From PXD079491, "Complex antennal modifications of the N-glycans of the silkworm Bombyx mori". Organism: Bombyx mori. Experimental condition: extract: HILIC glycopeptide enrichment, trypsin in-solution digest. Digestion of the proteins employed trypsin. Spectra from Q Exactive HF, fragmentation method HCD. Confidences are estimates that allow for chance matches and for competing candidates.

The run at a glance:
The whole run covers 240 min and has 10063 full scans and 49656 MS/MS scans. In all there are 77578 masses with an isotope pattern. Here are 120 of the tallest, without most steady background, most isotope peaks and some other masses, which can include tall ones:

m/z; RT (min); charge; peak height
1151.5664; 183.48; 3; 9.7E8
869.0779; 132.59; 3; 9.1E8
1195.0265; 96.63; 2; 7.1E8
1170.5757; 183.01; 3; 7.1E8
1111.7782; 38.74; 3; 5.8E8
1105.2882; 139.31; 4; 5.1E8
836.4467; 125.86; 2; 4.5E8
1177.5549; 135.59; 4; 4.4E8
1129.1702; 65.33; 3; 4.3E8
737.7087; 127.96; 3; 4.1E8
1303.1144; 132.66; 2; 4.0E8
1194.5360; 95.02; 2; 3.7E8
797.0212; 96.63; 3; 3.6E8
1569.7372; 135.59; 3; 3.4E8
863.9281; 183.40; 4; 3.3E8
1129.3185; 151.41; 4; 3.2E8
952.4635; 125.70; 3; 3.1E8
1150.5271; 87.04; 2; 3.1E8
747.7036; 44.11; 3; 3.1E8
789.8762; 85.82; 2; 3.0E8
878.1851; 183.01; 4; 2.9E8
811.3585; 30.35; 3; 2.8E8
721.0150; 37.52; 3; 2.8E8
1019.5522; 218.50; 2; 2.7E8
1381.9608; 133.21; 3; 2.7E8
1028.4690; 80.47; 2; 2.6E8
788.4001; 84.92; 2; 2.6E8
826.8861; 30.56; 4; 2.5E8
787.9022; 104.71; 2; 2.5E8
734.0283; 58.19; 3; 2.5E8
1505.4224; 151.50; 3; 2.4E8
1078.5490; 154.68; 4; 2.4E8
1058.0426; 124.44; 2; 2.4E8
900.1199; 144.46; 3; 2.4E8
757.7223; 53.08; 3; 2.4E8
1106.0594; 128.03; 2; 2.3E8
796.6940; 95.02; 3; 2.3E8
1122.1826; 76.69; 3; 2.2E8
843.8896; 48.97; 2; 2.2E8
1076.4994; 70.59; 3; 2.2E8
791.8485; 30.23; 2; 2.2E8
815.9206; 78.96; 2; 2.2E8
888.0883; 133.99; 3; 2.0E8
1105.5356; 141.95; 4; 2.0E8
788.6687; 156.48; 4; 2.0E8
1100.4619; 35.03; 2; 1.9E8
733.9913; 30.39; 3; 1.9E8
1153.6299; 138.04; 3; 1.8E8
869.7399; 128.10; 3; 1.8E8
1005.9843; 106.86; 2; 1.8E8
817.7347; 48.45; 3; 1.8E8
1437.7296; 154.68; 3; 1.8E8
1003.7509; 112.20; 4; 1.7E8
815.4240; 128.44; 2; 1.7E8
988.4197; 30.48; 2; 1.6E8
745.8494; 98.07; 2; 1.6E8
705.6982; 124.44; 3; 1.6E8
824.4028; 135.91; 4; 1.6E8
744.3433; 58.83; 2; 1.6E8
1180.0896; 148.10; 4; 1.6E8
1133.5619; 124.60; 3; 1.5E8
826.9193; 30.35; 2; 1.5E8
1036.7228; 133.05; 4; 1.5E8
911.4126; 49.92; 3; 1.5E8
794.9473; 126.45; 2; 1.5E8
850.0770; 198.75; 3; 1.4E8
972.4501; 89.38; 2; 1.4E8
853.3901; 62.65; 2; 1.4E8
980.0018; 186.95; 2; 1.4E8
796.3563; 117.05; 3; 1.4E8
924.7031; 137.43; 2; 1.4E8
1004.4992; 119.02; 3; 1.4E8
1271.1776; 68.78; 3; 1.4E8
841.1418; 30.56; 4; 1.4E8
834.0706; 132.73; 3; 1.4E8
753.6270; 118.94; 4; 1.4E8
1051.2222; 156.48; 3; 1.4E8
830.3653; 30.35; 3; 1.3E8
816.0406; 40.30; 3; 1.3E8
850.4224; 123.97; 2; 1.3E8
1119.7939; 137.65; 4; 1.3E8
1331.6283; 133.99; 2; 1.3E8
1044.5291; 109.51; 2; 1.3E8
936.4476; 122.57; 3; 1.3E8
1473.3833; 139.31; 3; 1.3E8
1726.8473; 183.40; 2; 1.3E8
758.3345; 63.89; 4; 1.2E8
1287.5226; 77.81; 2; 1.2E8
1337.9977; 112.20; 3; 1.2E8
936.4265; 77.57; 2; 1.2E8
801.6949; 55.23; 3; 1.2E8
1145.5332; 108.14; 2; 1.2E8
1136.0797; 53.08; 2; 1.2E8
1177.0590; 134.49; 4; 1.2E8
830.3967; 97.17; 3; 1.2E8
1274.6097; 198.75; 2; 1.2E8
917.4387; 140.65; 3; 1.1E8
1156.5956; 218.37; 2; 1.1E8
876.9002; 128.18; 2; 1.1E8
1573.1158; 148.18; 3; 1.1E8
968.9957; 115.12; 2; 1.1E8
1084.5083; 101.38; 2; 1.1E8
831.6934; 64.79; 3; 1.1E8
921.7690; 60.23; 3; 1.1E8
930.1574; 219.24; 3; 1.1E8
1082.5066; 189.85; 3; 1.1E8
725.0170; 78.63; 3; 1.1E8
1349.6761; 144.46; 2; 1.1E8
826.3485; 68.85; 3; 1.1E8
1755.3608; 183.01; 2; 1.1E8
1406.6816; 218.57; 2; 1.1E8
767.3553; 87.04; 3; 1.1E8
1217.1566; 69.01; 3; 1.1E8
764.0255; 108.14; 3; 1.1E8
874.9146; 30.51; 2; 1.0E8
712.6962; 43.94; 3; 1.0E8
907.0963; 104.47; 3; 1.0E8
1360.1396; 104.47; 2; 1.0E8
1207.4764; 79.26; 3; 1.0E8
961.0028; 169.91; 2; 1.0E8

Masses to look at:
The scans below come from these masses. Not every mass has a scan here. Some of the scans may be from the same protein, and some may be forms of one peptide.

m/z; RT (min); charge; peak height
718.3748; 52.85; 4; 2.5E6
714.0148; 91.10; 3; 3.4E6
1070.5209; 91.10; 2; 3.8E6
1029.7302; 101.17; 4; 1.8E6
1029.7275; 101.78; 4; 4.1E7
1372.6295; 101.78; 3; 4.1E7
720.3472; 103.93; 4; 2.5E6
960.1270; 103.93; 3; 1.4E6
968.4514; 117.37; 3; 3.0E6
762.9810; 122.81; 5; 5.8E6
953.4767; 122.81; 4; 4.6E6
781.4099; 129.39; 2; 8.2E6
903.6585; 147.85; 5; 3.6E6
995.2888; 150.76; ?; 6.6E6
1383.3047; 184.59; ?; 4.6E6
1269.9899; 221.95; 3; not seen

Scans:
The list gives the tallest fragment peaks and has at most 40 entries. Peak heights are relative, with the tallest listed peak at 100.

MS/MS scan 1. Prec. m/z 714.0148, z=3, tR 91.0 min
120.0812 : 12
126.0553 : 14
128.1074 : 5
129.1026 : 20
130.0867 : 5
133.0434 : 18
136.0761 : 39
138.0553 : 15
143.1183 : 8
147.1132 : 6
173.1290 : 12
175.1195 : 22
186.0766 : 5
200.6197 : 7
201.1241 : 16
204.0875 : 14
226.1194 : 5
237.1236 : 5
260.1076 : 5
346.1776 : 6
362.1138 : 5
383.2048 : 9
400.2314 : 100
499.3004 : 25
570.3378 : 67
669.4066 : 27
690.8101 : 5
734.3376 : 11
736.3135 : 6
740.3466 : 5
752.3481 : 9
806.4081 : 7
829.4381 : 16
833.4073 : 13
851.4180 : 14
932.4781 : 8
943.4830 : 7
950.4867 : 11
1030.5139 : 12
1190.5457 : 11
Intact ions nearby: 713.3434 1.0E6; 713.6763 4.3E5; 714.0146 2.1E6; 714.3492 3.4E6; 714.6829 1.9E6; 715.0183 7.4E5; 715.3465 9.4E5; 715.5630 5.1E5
Putative IDs:
- VTYTGTEVVC[+57.0215]SNC[+57.0215]VAVPQR, probability 99%
Ions assigned:
| m/z | ion |
|---|---|
| 400.23 | y3 |
| 570.34 | y5 |
| 136.08 | immonium Y |
| 669.41 | y6 |
| 499.30 | y4 |
| 175.12 | y1 |
| 133.04 | immonium C(cam) |
| 201.12 | b2 |
| 829.44 | y7 |
| 851.42 | b8 |
| 833.41 | b8-H2O |
| 1030.51 | y9 |
| 173.13 | a2 |
| 1190.55 | y10 |
| 950.49 | b9 |
| 734.34 | b7-H2O |
| 383.20 | y3-NH3 |
| 752.35 | b7 |
| 932.48 | b9-H2O |
| 943.48 | y8 |
| 200.62 | y3++ |
| 346.18 | b3-H2O |
| 260.11 | VC[+57.0215] internal |
| 226.12 | PQ internal |
| 362.11 | C[+57.0215]SN internal |

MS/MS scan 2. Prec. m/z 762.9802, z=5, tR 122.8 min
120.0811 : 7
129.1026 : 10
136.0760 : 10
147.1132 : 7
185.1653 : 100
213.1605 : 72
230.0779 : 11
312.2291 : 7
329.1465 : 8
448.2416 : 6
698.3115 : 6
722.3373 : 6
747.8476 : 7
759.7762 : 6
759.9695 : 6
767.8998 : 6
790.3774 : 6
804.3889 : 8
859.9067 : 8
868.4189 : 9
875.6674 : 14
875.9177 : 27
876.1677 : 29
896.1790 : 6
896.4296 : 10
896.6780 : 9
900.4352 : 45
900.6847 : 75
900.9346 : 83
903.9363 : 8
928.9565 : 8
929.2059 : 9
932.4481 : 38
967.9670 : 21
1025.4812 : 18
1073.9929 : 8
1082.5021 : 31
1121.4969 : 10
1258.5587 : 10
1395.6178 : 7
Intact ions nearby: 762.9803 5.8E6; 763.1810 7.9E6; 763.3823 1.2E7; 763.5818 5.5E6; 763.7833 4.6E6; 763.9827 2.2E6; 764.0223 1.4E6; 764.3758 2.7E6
Putative IDs:
- VLVNDIAAHQASVDTLNDAGAQIVHHGTEEAGETAEK, probability 90%
Ions assigned:
| m/z | ion |
|---|---|
| 185.17 | a2 |
| 213.16 | b2 |
| 932.45 | y18++ |
| 1082.50 | y21++ |
| 967.97 | y19++ |
| 1025.48 | y20++ |
| 230.08 | ND internal |
| 129.10 | y1-H2O |
| 1121.50 | y11 |
| 1258.56 | y12 |
| 868.42 | y16++ |
| 329.15 | VND internal |
| 1073.99 | y21-NH3++ |
| 903.94 | y17++ |
| 859.91 | y16-NH3++ |
| 804.39 | y15++ |
| 147.11 | y1 |
| 312.23 | b3 |
| 1395.62 | y13 |
| 747.85 | y14++ |
| 448.24 | y4 |
| 767.90 | b15++ |
| 698.31 | y13++ |

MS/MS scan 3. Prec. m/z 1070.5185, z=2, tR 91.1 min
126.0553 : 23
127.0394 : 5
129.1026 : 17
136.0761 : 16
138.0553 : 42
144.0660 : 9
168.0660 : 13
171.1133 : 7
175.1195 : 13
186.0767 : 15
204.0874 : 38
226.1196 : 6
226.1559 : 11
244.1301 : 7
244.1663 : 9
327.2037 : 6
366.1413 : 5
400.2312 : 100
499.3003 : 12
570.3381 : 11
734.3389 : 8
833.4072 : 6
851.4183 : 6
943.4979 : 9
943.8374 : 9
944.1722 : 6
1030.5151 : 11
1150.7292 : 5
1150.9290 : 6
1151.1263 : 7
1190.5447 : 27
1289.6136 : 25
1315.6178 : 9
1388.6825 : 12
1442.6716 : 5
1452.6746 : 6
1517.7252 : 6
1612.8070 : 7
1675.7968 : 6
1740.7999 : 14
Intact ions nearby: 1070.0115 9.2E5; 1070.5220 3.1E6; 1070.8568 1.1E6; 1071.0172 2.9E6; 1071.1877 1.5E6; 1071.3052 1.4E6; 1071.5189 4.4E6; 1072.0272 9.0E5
Same neutral mass as scan 1, at another charge and at about the same time. The peaks in common include that scan's b8, y1, y3, y4, y5, y9 and y10.
Putative IDs:
- VTYTGTEVVC[+57.0215]SNC[+57.0215]VAVPQR, probability 99%
Ions assigned:
| m/z | ion |
|---|---|
| 400.23 | y3 |
| 1190.54 | y10 |
| 1289.61 | y11 |
| 136.08 | immonium Y |
| 1740.80 | b16 |
| 175.12 | y1 |
| 1388.68 | y12 |
| 499.30 | y4 |
| 1030.52 | y9 |
| 570.34 | y5 |
| 734.34 | b7-H2O |
| 171.11 | VA internal |
| 1517.73 | y13 |
| 833.41 | b8-H2O |
| 226.12 | PQ internal |
| 1675.80 | y15 |
| 851.42 | b8 |

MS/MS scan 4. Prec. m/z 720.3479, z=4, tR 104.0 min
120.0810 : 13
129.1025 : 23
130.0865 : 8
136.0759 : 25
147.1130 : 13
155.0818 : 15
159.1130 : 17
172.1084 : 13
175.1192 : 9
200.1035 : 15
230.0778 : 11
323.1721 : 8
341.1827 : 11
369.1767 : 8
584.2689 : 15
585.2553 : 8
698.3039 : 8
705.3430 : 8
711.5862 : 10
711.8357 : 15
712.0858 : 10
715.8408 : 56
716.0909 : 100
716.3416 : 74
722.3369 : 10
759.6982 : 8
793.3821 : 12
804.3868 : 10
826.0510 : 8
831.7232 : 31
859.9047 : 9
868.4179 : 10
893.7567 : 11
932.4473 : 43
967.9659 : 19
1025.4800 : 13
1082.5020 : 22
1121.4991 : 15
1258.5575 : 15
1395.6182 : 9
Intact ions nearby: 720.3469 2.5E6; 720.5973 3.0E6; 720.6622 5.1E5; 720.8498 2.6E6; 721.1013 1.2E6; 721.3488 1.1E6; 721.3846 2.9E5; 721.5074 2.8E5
Relative to scan 2, this peptide measures about 932.50 Da lighter. Shared peaks include that scan's y12, y13, y15++, y16++, y18++, y19++, y20++ and y21++.
Putative IDs:
- QASVDTLNDAGAQIVHHGTEEAGETAEK, probability 99%
Ions assigned:
| m/z | ion |
|---|---|
| 716.09 | precursor-NH3++++ |
| 716.34 | precursor-NH3++++ 13C |
| 715.84 | precursor-H2O++++ |
| 932.45 | y18++ |
| 831.72 | y24+++ |
| 129.10 | y1-H2O |
| 1082.50 | y21++ |
| 967.97 | y19++ |
| 584.27 | b6-H2O |
| 1121.50 | y11 |
| 1258.56 | y12 |
| 200.10 | b2 |
| 147.11 | y1 |
| 172.11 | a2 |
| 1025.48 | y20++ |
| 793.38 | y23+++ |
| 893.76 | y26+++ |
| 230.08 | ND internal |
| 868.42 | y16++ |
| 804.39 | y15++ |
| 1395.62 | y13 |
| 859.90 | y16-NH3++ |
| 759.70 | y22+++ |
| 130.09 | y1-NH3 |
| 705.34 | y7 |
| 585.26 | b6-NH3 |
| 369.18 | b4-NH3 |

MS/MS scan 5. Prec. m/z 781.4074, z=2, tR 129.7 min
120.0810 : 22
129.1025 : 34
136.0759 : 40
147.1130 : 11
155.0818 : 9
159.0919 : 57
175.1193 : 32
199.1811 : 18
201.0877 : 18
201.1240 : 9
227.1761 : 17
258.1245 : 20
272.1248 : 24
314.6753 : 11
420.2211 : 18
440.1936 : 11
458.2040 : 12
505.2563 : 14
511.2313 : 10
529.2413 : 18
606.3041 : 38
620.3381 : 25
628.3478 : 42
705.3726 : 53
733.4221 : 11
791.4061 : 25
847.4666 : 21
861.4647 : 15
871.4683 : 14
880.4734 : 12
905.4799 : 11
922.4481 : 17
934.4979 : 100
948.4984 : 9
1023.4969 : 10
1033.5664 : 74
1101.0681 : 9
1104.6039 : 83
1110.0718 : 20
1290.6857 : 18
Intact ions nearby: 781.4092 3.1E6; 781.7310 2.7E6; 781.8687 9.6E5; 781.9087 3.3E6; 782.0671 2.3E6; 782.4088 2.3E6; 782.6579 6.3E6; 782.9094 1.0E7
Putative IDs:
- EAAWAVSNLSISGTR, probability 99%
Ions assigned:
| m/z | ion |
|---|---|
| 934.50 | y9 |
| 1104.60 | y11 |
| 1033.57 | y10 |
| 159.09 | immonium W |
| 175.12 | y1 |
| 620.34 | y6 |
| 272.12 | b3 |
| 847.47 | y8 |
| 258.12 | AW internal |
| 529.24 | b5 |
| 201.09 | b2 |
| 420.22 | y4 |
| 1290.69 | y12 |
| 458.20 | b4 |
| 733.42 | y7 |
| 440.19 | b4-H2O |
| 511.23 | b5-H2O |
| 201.12 | LS internal |

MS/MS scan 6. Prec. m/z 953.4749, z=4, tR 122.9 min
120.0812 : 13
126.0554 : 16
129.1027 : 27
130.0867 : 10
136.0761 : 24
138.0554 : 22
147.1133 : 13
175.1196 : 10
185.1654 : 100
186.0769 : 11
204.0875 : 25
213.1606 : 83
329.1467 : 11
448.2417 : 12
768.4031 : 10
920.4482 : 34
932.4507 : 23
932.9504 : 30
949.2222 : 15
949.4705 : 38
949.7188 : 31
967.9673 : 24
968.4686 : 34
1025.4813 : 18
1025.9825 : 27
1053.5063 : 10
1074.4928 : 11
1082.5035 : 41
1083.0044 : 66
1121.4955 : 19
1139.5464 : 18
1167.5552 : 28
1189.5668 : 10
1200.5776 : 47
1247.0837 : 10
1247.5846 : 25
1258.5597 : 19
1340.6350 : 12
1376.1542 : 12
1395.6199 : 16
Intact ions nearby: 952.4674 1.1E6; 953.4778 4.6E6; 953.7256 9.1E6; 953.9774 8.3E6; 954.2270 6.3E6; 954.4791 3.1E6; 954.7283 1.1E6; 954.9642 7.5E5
The same neutral mass as scan 2, at another charge and at about the same time. The peaks in common include that scan's y4, y11, y12, y13, y18++, y19++, y20++ and y21++.
Putative IDs:
- VLVNDIAAHQASVDTLNDAGAQIVHHGTEEAGETAEK, probability 90%
Ions assigned:
| m/z | ion |
|---|---|
| 185.17 | a2 |
| 213.16 | b2 |
| 1083.00 | y21++ 13C |
| 1082.50 | y21++ |
| 949.47 | precursor-NH3++++ 13C |
| 968.47 | y19++ 13C |
| 949.72 | precursor-NH3++++ 13C2 |
| 932.95 | y18++ 13C |
| 1025.98 | y20++ 13C |
| 129.10 | y1-H2O |
| 1247.58 | y24++ 13C |
| 967.97 | y19++ |
| 932.45 | y18++ |
| 1258.56 | y12 |
| 1121.50 | y11 |
| 1025.48 | y20++ |
| 1395.62 | y13 |
| 949.22 | precursor-NH3++++ |
| 147.11 | y1 |
| 448.24 | y4 |
| 329.15 | VND internal |
| 1189.57 | y23++ |
| 1247.08 | y24++ |
| 130.09 | y1-NH3 |

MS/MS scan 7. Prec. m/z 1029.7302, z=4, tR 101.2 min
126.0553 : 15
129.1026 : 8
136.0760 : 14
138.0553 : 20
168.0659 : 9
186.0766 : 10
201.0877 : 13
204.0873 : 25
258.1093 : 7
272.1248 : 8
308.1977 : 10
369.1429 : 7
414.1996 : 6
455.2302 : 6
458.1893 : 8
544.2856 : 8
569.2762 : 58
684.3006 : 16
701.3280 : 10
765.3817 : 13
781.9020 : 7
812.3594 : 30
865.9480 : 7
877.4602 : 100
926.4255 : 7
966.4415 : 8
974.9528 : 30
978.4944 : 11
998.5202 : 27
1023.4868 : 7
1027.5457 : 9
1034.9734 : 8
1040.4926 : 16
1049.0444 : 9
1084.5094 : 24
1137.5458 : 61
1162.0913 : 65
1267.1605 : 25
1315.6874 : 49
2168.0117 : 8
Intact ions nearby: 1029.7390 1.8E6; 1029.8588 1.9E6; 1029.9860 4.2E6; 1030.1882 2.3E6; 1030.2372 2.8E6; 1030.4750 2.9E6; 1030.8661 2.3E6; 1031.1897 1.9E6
Putative IDs:
- AAEAAQSAYYDPNRPQTAYVPPPYNDQPPTYQESTSK, probability 60%
- anything else, probability 40%
Ions assigned:
| m/z | ion |
|---|---|
| 1137.55 | y10 |
| 569.28 | y10++ |
| 974.95 | y17++ |
| 1084.51 | b20++ |
| 1040.49 | y9 |
| 684.30 | PPPYND internal |
| 136.08 | immonium Y |
| 129.10 | y1-H2O |
| 966.44 | y17-NH3++ |
| 2168.01 | b20 |
| 272.12 | b3 |
| 1034.97 | b19++ |
| 926.43 | y16++ |
| 455.23 | PPPY internal |
| 414.20 | b5 |

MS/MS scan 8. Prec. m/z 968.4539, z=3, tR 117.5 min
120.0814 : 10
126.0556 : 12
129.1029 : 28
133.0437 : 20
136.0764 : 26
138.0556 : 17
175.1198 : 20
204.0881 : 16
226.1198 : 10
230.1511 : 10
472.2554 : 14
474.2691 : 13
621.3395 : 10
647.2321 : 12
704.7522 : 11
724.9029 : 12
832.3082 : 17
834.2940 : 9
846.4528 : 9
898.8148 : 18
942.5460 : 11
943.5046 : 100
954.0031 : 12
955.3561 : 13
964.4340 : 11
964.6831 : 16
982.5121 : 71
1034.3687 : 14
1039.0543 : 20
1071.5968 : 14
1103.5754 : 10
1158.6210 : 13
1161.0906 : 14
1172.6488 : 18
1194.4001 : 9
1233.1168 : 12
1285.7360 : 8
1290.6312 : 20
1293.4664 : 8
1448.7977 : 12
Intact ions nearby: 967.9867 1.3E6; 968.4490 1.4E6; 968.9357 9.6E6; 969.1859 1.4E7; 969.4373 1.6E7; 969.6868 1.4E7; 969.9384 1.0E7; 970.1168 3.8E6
Putative IDs:
- RQPDQNEC[+57.0215]AGC[+57.0215]GQELSEGQALVALDR at M+2, probability 45%
- RQPDQN[+0.9840]EC[+57.0215]AGC[+57.0215]GQELSEGQALVALDR at M+1, probability 5%
- anything else, probability 50%
Ions assigned, taking the likeliest candidate:
| m/z | ion |
|---|---|
| 133.04 | immonium C(cam) |
| 175.12 | y1 |
| 1071.60 | y10 |
| 1158.62 | y11 |
| 474.27 | y4 |
| 942.55 | y9 |

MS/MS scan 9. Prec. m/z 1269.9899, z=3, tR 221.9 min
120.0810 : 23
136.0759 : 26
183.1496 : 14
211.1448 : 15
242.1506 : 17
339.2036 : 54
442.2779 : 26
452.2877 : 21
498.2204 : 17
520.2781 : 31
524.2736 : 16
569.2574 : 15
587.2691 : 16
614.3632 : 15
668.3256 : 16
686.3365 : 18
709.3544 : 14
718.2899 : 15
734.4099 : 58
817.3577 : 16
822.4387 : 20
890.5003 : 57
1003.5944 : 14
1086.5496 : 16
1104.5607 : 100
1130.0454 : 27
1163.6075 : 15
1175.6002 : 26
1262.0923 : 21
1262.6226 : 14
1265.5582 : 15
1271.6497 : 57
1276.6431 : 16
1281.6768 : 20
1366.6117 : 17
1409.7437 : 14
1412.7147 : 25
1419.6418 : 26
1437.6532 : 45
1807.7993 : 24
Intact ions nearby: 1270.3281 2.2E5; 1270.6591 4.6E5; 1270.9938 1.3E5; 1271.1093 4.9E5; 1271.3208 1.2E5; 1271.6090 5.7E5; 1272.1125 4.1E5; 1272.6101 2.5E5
Putative IDs:
- TDDSDAIVSIIQTAEQFVYISVMDYIPATIYTPK, probability 60%
- anything else, probability 40%
Ions assigned:
| m/z | ion |
|---|---|
| 890.50 | y8 |
| 136.08 | immonium Y |
| 1412.71 | y12 |
| 120.08 | immonium F |
| 1281.68 | y11 |
| 817.36 | b8 |
| 718.29 | b7 |

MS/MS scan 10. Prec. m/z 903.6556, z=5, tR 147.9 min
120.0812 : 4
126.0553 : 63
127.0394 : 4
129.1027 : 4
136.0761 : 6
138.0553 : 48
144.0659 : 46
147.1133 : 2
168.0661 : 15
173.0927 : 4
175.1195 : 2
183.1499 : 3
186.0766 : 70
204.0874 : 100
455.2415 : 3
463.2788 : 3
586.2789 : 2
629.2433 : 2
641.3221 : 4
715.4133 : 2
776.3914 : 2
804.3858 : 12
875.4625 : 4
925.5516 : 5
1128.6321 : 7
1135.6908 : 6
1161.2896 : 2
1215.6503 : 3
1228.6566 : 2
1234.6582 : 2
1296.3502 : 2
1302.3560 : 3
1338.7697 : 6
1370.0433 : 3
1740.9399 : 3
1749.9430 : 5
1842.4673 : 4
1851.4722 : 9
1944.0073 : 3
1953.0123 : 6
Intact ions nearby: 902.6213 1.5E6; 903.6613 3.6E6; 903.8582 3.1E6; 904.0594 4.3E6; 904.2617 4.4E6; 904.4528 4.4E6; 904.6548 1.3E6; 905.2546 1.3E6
Putative IDs: not identified

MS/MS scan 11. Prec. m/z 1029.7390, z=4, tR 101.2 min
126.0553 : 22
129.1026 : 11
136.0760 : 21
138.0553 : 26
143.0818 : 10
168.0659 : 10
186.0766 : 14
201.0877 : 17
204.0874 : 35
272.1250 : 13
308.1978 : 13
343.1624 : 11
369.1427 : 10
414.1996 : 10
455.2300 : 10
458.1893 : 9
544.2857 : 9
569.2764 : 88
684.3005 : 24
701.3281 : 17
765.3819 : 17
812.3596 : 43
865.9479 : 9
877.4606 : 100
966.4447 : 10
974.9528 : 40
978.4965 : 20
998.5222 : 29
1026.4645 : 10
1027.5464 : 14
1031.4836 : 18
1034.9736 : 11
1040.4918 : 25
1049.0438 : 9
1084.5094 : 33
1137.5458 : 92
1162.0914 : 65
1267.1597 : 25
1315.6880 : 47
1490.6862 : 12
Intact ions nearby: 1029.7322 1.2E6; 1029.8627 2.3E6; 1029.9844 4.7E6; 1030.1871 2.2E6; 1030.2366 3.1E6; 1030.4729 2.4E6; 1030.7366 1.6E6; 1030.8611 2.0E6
Putative IDs:
- AAEAAQSAYYDPNRPQTAYVPPPYNDQPPTYQESTSK, probability 90%
Ions assigned:
| m/z | ion |
|---|---|
| 1137.55 | y10 |
| 569.28 | y10++ |
| 974.95 | y17++ |
| 1084.51 | b20++ |
| 1040.49 | y9 |
| 684.30 | PPPYND internal |
| 136.08 | immonium Y |
| 272.13 | b3 |
| 343.16 | b4 |
| 1034.97 | b19++ |
| 129.10 | y1-H2O |
| 1026.46 | b10 |
| 455.23 | PPPY internal |
| 414.20 | b5 |
| 966.44 | y17-NH3++ |
| 143.08 | b2 |

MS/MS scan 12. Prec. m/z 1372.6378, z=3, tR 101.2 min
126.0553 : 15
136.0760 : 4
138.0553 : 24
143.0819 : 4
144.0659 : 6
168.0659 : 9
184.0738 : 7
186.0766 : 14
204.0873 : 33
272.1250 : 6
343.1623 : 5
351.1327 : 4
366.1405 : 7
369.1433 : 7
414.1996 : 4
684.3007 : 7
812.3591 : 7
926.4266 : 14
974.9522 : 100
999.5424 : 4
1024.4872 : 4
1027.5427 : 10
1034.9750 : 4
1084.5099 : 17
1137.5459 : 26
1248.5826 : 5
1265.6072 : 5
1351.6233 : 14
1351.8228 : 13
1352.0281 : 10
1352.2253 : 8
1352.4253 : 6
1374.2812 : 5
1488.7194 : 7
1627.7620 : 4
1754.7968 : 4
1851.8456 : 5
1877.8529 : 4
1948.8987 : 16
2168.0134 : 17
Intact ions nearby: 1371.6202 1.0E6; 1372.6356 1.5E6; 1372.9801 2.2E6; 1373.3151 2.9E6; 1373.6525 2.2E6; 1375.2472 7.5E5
The same neutral mass as scan 11, in a different charge state and at about the same time. Shared peaks include scan 11's b2, b3, b4, b5, b19++, b20++, y10 and y17++.
Putative IDs:
- AAEAAQSAYYDPNRPQTAYVPPPYNDQPPTYQESTSK, probability 90%
Ions assigned:
| m/z | ion |
|---|---|
| 974.95 | y17++ |
| 1137.55 | y10 |
| 1084.51 | b20++ |
| 2168.01 | b20 |
| 1948.90 | y17 |
| 926.43 | y16++ |
| 684.30 | PPPYND internal |
| 272.13 | b3 |
| 1265.61 | y11 |
| 1851.85 | y16 |
| 1248.58 | y11-NH3 |
| 343.16 | b4 |
| 1754.80 | y15 |
| 1034.98 | b19++ |
| 143.08 | b2 |
| 414.20 | b5 |
| 1024.49 | y18++ |
| 136.08 | immonium Y |

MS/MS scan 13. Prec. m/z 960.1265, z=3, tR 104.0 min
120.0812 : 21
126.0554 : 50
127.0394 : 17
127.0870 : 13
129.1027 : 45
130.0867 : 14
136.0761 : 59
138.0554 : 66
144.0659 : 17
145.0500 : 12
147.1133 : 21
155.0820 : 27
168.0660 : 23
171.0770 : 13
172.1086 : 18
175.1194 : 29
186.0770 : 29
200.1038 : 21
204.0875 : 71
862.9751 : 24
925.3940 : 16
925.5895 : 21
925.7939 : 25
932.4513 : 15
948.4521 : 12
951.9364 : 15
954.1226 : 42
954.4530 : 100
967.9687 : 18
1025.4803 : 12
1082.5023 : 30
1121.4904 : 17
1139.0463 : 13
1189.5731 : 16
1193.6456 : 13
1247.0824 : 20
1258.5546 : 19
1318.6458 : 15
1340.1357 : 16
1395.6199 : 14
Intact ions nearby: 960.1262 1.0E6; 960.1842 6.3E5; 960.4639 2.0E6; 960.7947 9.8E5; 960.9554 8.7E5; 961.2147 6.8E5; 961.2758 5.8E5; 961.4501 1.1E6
Same neutral mass as scan 4, at another charge and at about the same time. Recurring here: that scan's y1, y11, y12, y13, y18++, y19++, y20++ and y21++.
Putative IDs:
- QASVDTLNDAGAQIVHHGTEEAGETAEK, probability 90%
Ions assigned:
| m/z | ion |
|---|---|
| 954.45 | precursor-NH3+++ |
| 129.10 | y1-H2O |
| 954.12 | precursor-H2O+++ |
| 1082.50 | y21++ |
| 147.11 | y1 |
| 200.10 | b2 |
| 1247.08 | y24++ |
| 1258.55 | y12 |
| 172.11 | a2 |
| 967.97 | y19++ |
| 1121.49 | y11 |
| 1340.14 | y26++ |
| 1189.57 | y23++ |
| 932.45 | y18++ |
| 1395.62 | y13 |
| 130.09 | y1-NH3 |
| 1139.05 | y22++ |
| 1025.48 | y20++ |

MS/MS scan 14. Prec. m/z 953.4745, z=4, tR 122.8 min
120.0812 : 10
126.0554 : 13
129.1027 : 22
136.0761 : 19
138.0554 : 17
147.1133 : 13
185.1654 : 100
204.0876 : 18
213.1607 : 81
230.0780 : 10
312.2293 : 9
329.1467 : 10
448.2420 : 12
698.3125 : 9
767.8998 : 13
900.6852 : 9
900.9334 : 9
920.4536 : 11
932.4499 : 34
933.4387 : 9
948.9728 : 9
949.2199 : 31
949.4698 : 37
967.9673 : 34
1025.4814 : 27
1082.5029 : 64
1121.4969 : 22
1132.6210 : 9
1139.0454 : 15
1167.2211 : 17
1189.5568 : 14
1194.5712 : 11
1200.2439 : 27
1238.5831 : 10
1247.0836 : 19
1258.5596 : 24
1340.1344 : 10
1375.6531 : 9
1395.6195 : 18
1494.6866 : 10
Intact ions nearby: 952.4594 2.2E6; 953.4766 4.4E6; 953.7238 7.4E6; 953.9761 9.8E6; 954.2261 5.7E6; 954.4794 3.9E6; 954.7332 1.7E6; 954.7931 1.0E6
The same precursor as scan 6 and at about the same time. Shared peaks include that scan's y11, y12, y13, y18++, y19++, y20++, y21++ and y24++.
Putative IDs:
- VLVNDIAAHQASVDTLNDAGAQIVHHGTEEAGETAEK, probability 90%
Ions assigned:
| m/z | ion |
|---|---|
| 185.17 | a2 |
| 213.16 | b2 |
| 1082.50 | y21++ |
| 949.47 | precursor-NH3++++ 13C |
| 967.97 | y19++ |
| 932.45 | y18++ |
| 949.22 | precursor-NH3++++ |
| 1025.48 | y20++ |
| 1200.24 | y35+++ |
| 1258.56 | y12 |
| 129.10 | y1-H2O |
| 1121.50 | y11 |
| 1247.08 | y24++ |
| 1395.62 | y13 |
| 1167.22 | y34+++ |
| 1139.05 | y22++ |
| 147.11 | y1 |
| 767.90 | b15++ |
| 448.24 | y4 |
| 230.08 | ND internal |
| 1340.13 | y26++ |
| 329.15 | VND internal |
| 1494.69 | y14 |
| 948.97 | precursor-H2O++++ |
| 312.23 | b3 |
| 1375.65 | y27++ |
| 698.31 | y13++ |
| 1132.62 | b11 |

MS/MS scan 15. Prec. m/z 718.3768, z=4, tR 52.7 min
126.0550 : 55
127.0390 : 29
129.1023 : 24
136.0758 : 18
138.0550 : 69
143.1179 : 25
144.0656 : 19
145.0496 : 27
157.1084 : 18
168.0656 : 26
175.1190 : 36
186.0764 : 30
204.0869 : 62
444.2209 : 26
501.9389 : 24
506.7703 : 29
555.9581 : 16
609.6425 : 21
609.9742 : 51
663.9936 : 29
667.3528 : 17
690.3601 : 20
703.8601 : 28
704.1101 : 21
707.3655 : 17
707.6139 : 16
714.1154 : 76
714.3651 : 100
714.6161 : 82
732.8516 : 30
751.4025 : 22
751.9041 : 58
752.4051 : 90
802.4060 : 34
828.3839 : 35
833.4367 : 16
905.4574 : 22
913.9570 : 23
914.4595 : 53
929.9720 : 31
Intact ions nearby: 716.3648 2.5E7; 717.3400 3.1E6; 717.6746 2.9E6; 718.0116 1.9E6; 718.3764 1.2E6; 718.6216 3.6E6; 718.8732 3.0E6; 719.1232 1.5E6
Putative IDs:
- RPVQPYDRPPTSPHFHRPPSSASTR, probability 60%
- anything else, probability 40%
Ions assigned:
| m/z | ion |
|---|---|
| 714.37 | precursor-NH3++++ 13C |
| 714.62 | precursor-NH3++++ 13C2 |
| 714.12 | precursor-NH3++++ |
| 175.12 | y1 |
| 802.41 | y8 |
| 929.97 | y17++ |
| 506.77 | b8++ |
| 905.46 | y24+++ |
| 157.11 | y1-H2O |
| 136.08 | immonium Y |

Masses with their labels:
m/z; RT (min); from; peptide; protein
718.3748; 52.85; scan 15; RPVQPYDRPPTSPHFHRPPSSASTR (uncertain); Actin-binding LIM protein 2 (A0A8R2R4R4), if the peptide is right
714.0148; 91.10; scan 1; VTYTGTEVVC[+57.0215]SNC[+57.0215]VAVPQR; Actin-binding LIM protein 2 (A0A8R2R4R4)
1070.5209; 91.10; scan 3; VTYTGTEVVC[+57.0215]SNC[+57.0215]VAVPQR; Actin-binding LIM protein 2 (A0A8R2R4R4)
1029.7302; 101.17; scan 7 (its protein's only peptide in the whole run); AAEAAQSAYYDPNRPQTAYVPPPYNDQPPTYQESTSK (uncertain); Vacuolar protein-sorting-associated protein 36 (A0A8R2AUY3), if the peptide is right (rests on one peptide)
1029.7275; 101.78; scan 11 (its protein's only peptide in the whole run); AAEAAQSAYYDPNRPQTAYVPPPYNDQPPTYQESTSK; Vacuolar protein-sorting-associated protein 36 (A0A8R2AUY3) (rests on one peptide)
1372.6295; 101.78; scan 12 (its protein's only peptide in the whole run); AAEAAQSAYYDPNRPQTAYVPPPYNDQPPTYQESTSK; Vacuolar protein-sorting-associated protein 36 (A0A8R2AUY3) (rests on one peptide)
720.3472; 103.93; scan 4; QASVDTLNDAGAQIVHHGTEEAGETAEK; Microtubule-actin cross-linking factor 1 (A0A8R2R6I4)
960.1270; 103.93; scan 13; QASVDTLNDAGAQIVHHGTEEAGETAEK; Microtubule-actin cross-linking factor 1 (A0A8R2R6I4)
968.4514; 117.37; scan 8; RQPDQNEC[+57.0215]AGC[+57.0215]GQELSEGQALVALDR at M+2 (only a guess); Actin-binding LIM protein 2 (A0A8R2R4R4), if the peptide is right
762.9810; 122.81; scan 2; VLVNDIAAHQASVDTLNDAGAQIVHHGTEEAGETAEK; Microtubule-actin cross-linking factor 1 (A0A8R2R6I4)
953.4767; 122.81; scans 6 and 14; VLVNDIAAHQASVDTLNDAGAQIVHHGTEEAGETAEK; Microtubule-actin cross-linking factor 1 (A0A8R2R6I4)
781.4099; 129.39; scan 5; EAAWAVSNLSISGTR; Importin subunit alpha (Q1HQC3)
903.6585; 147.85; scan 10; unlabelled; -
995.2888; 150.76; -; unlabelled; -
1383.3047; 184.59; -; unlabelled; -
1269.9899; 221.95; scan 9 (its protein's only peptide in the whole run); TDDSDAIVSIIQTAEQFVYISVMDYIPATIYTPK (uncertain); PLD phosphodiesterase domain-containing protein (A0A8R2M8F2), if the peptide is right (rests on one peptide)

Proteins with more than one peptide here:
- Scans 2, 4, 6, 13 and 14: 2 peptides of Microtubule-actin cross-linking factor 1 (A0A8R2R6I4). These scans cover residues 8106-8142 of its 9529 residues.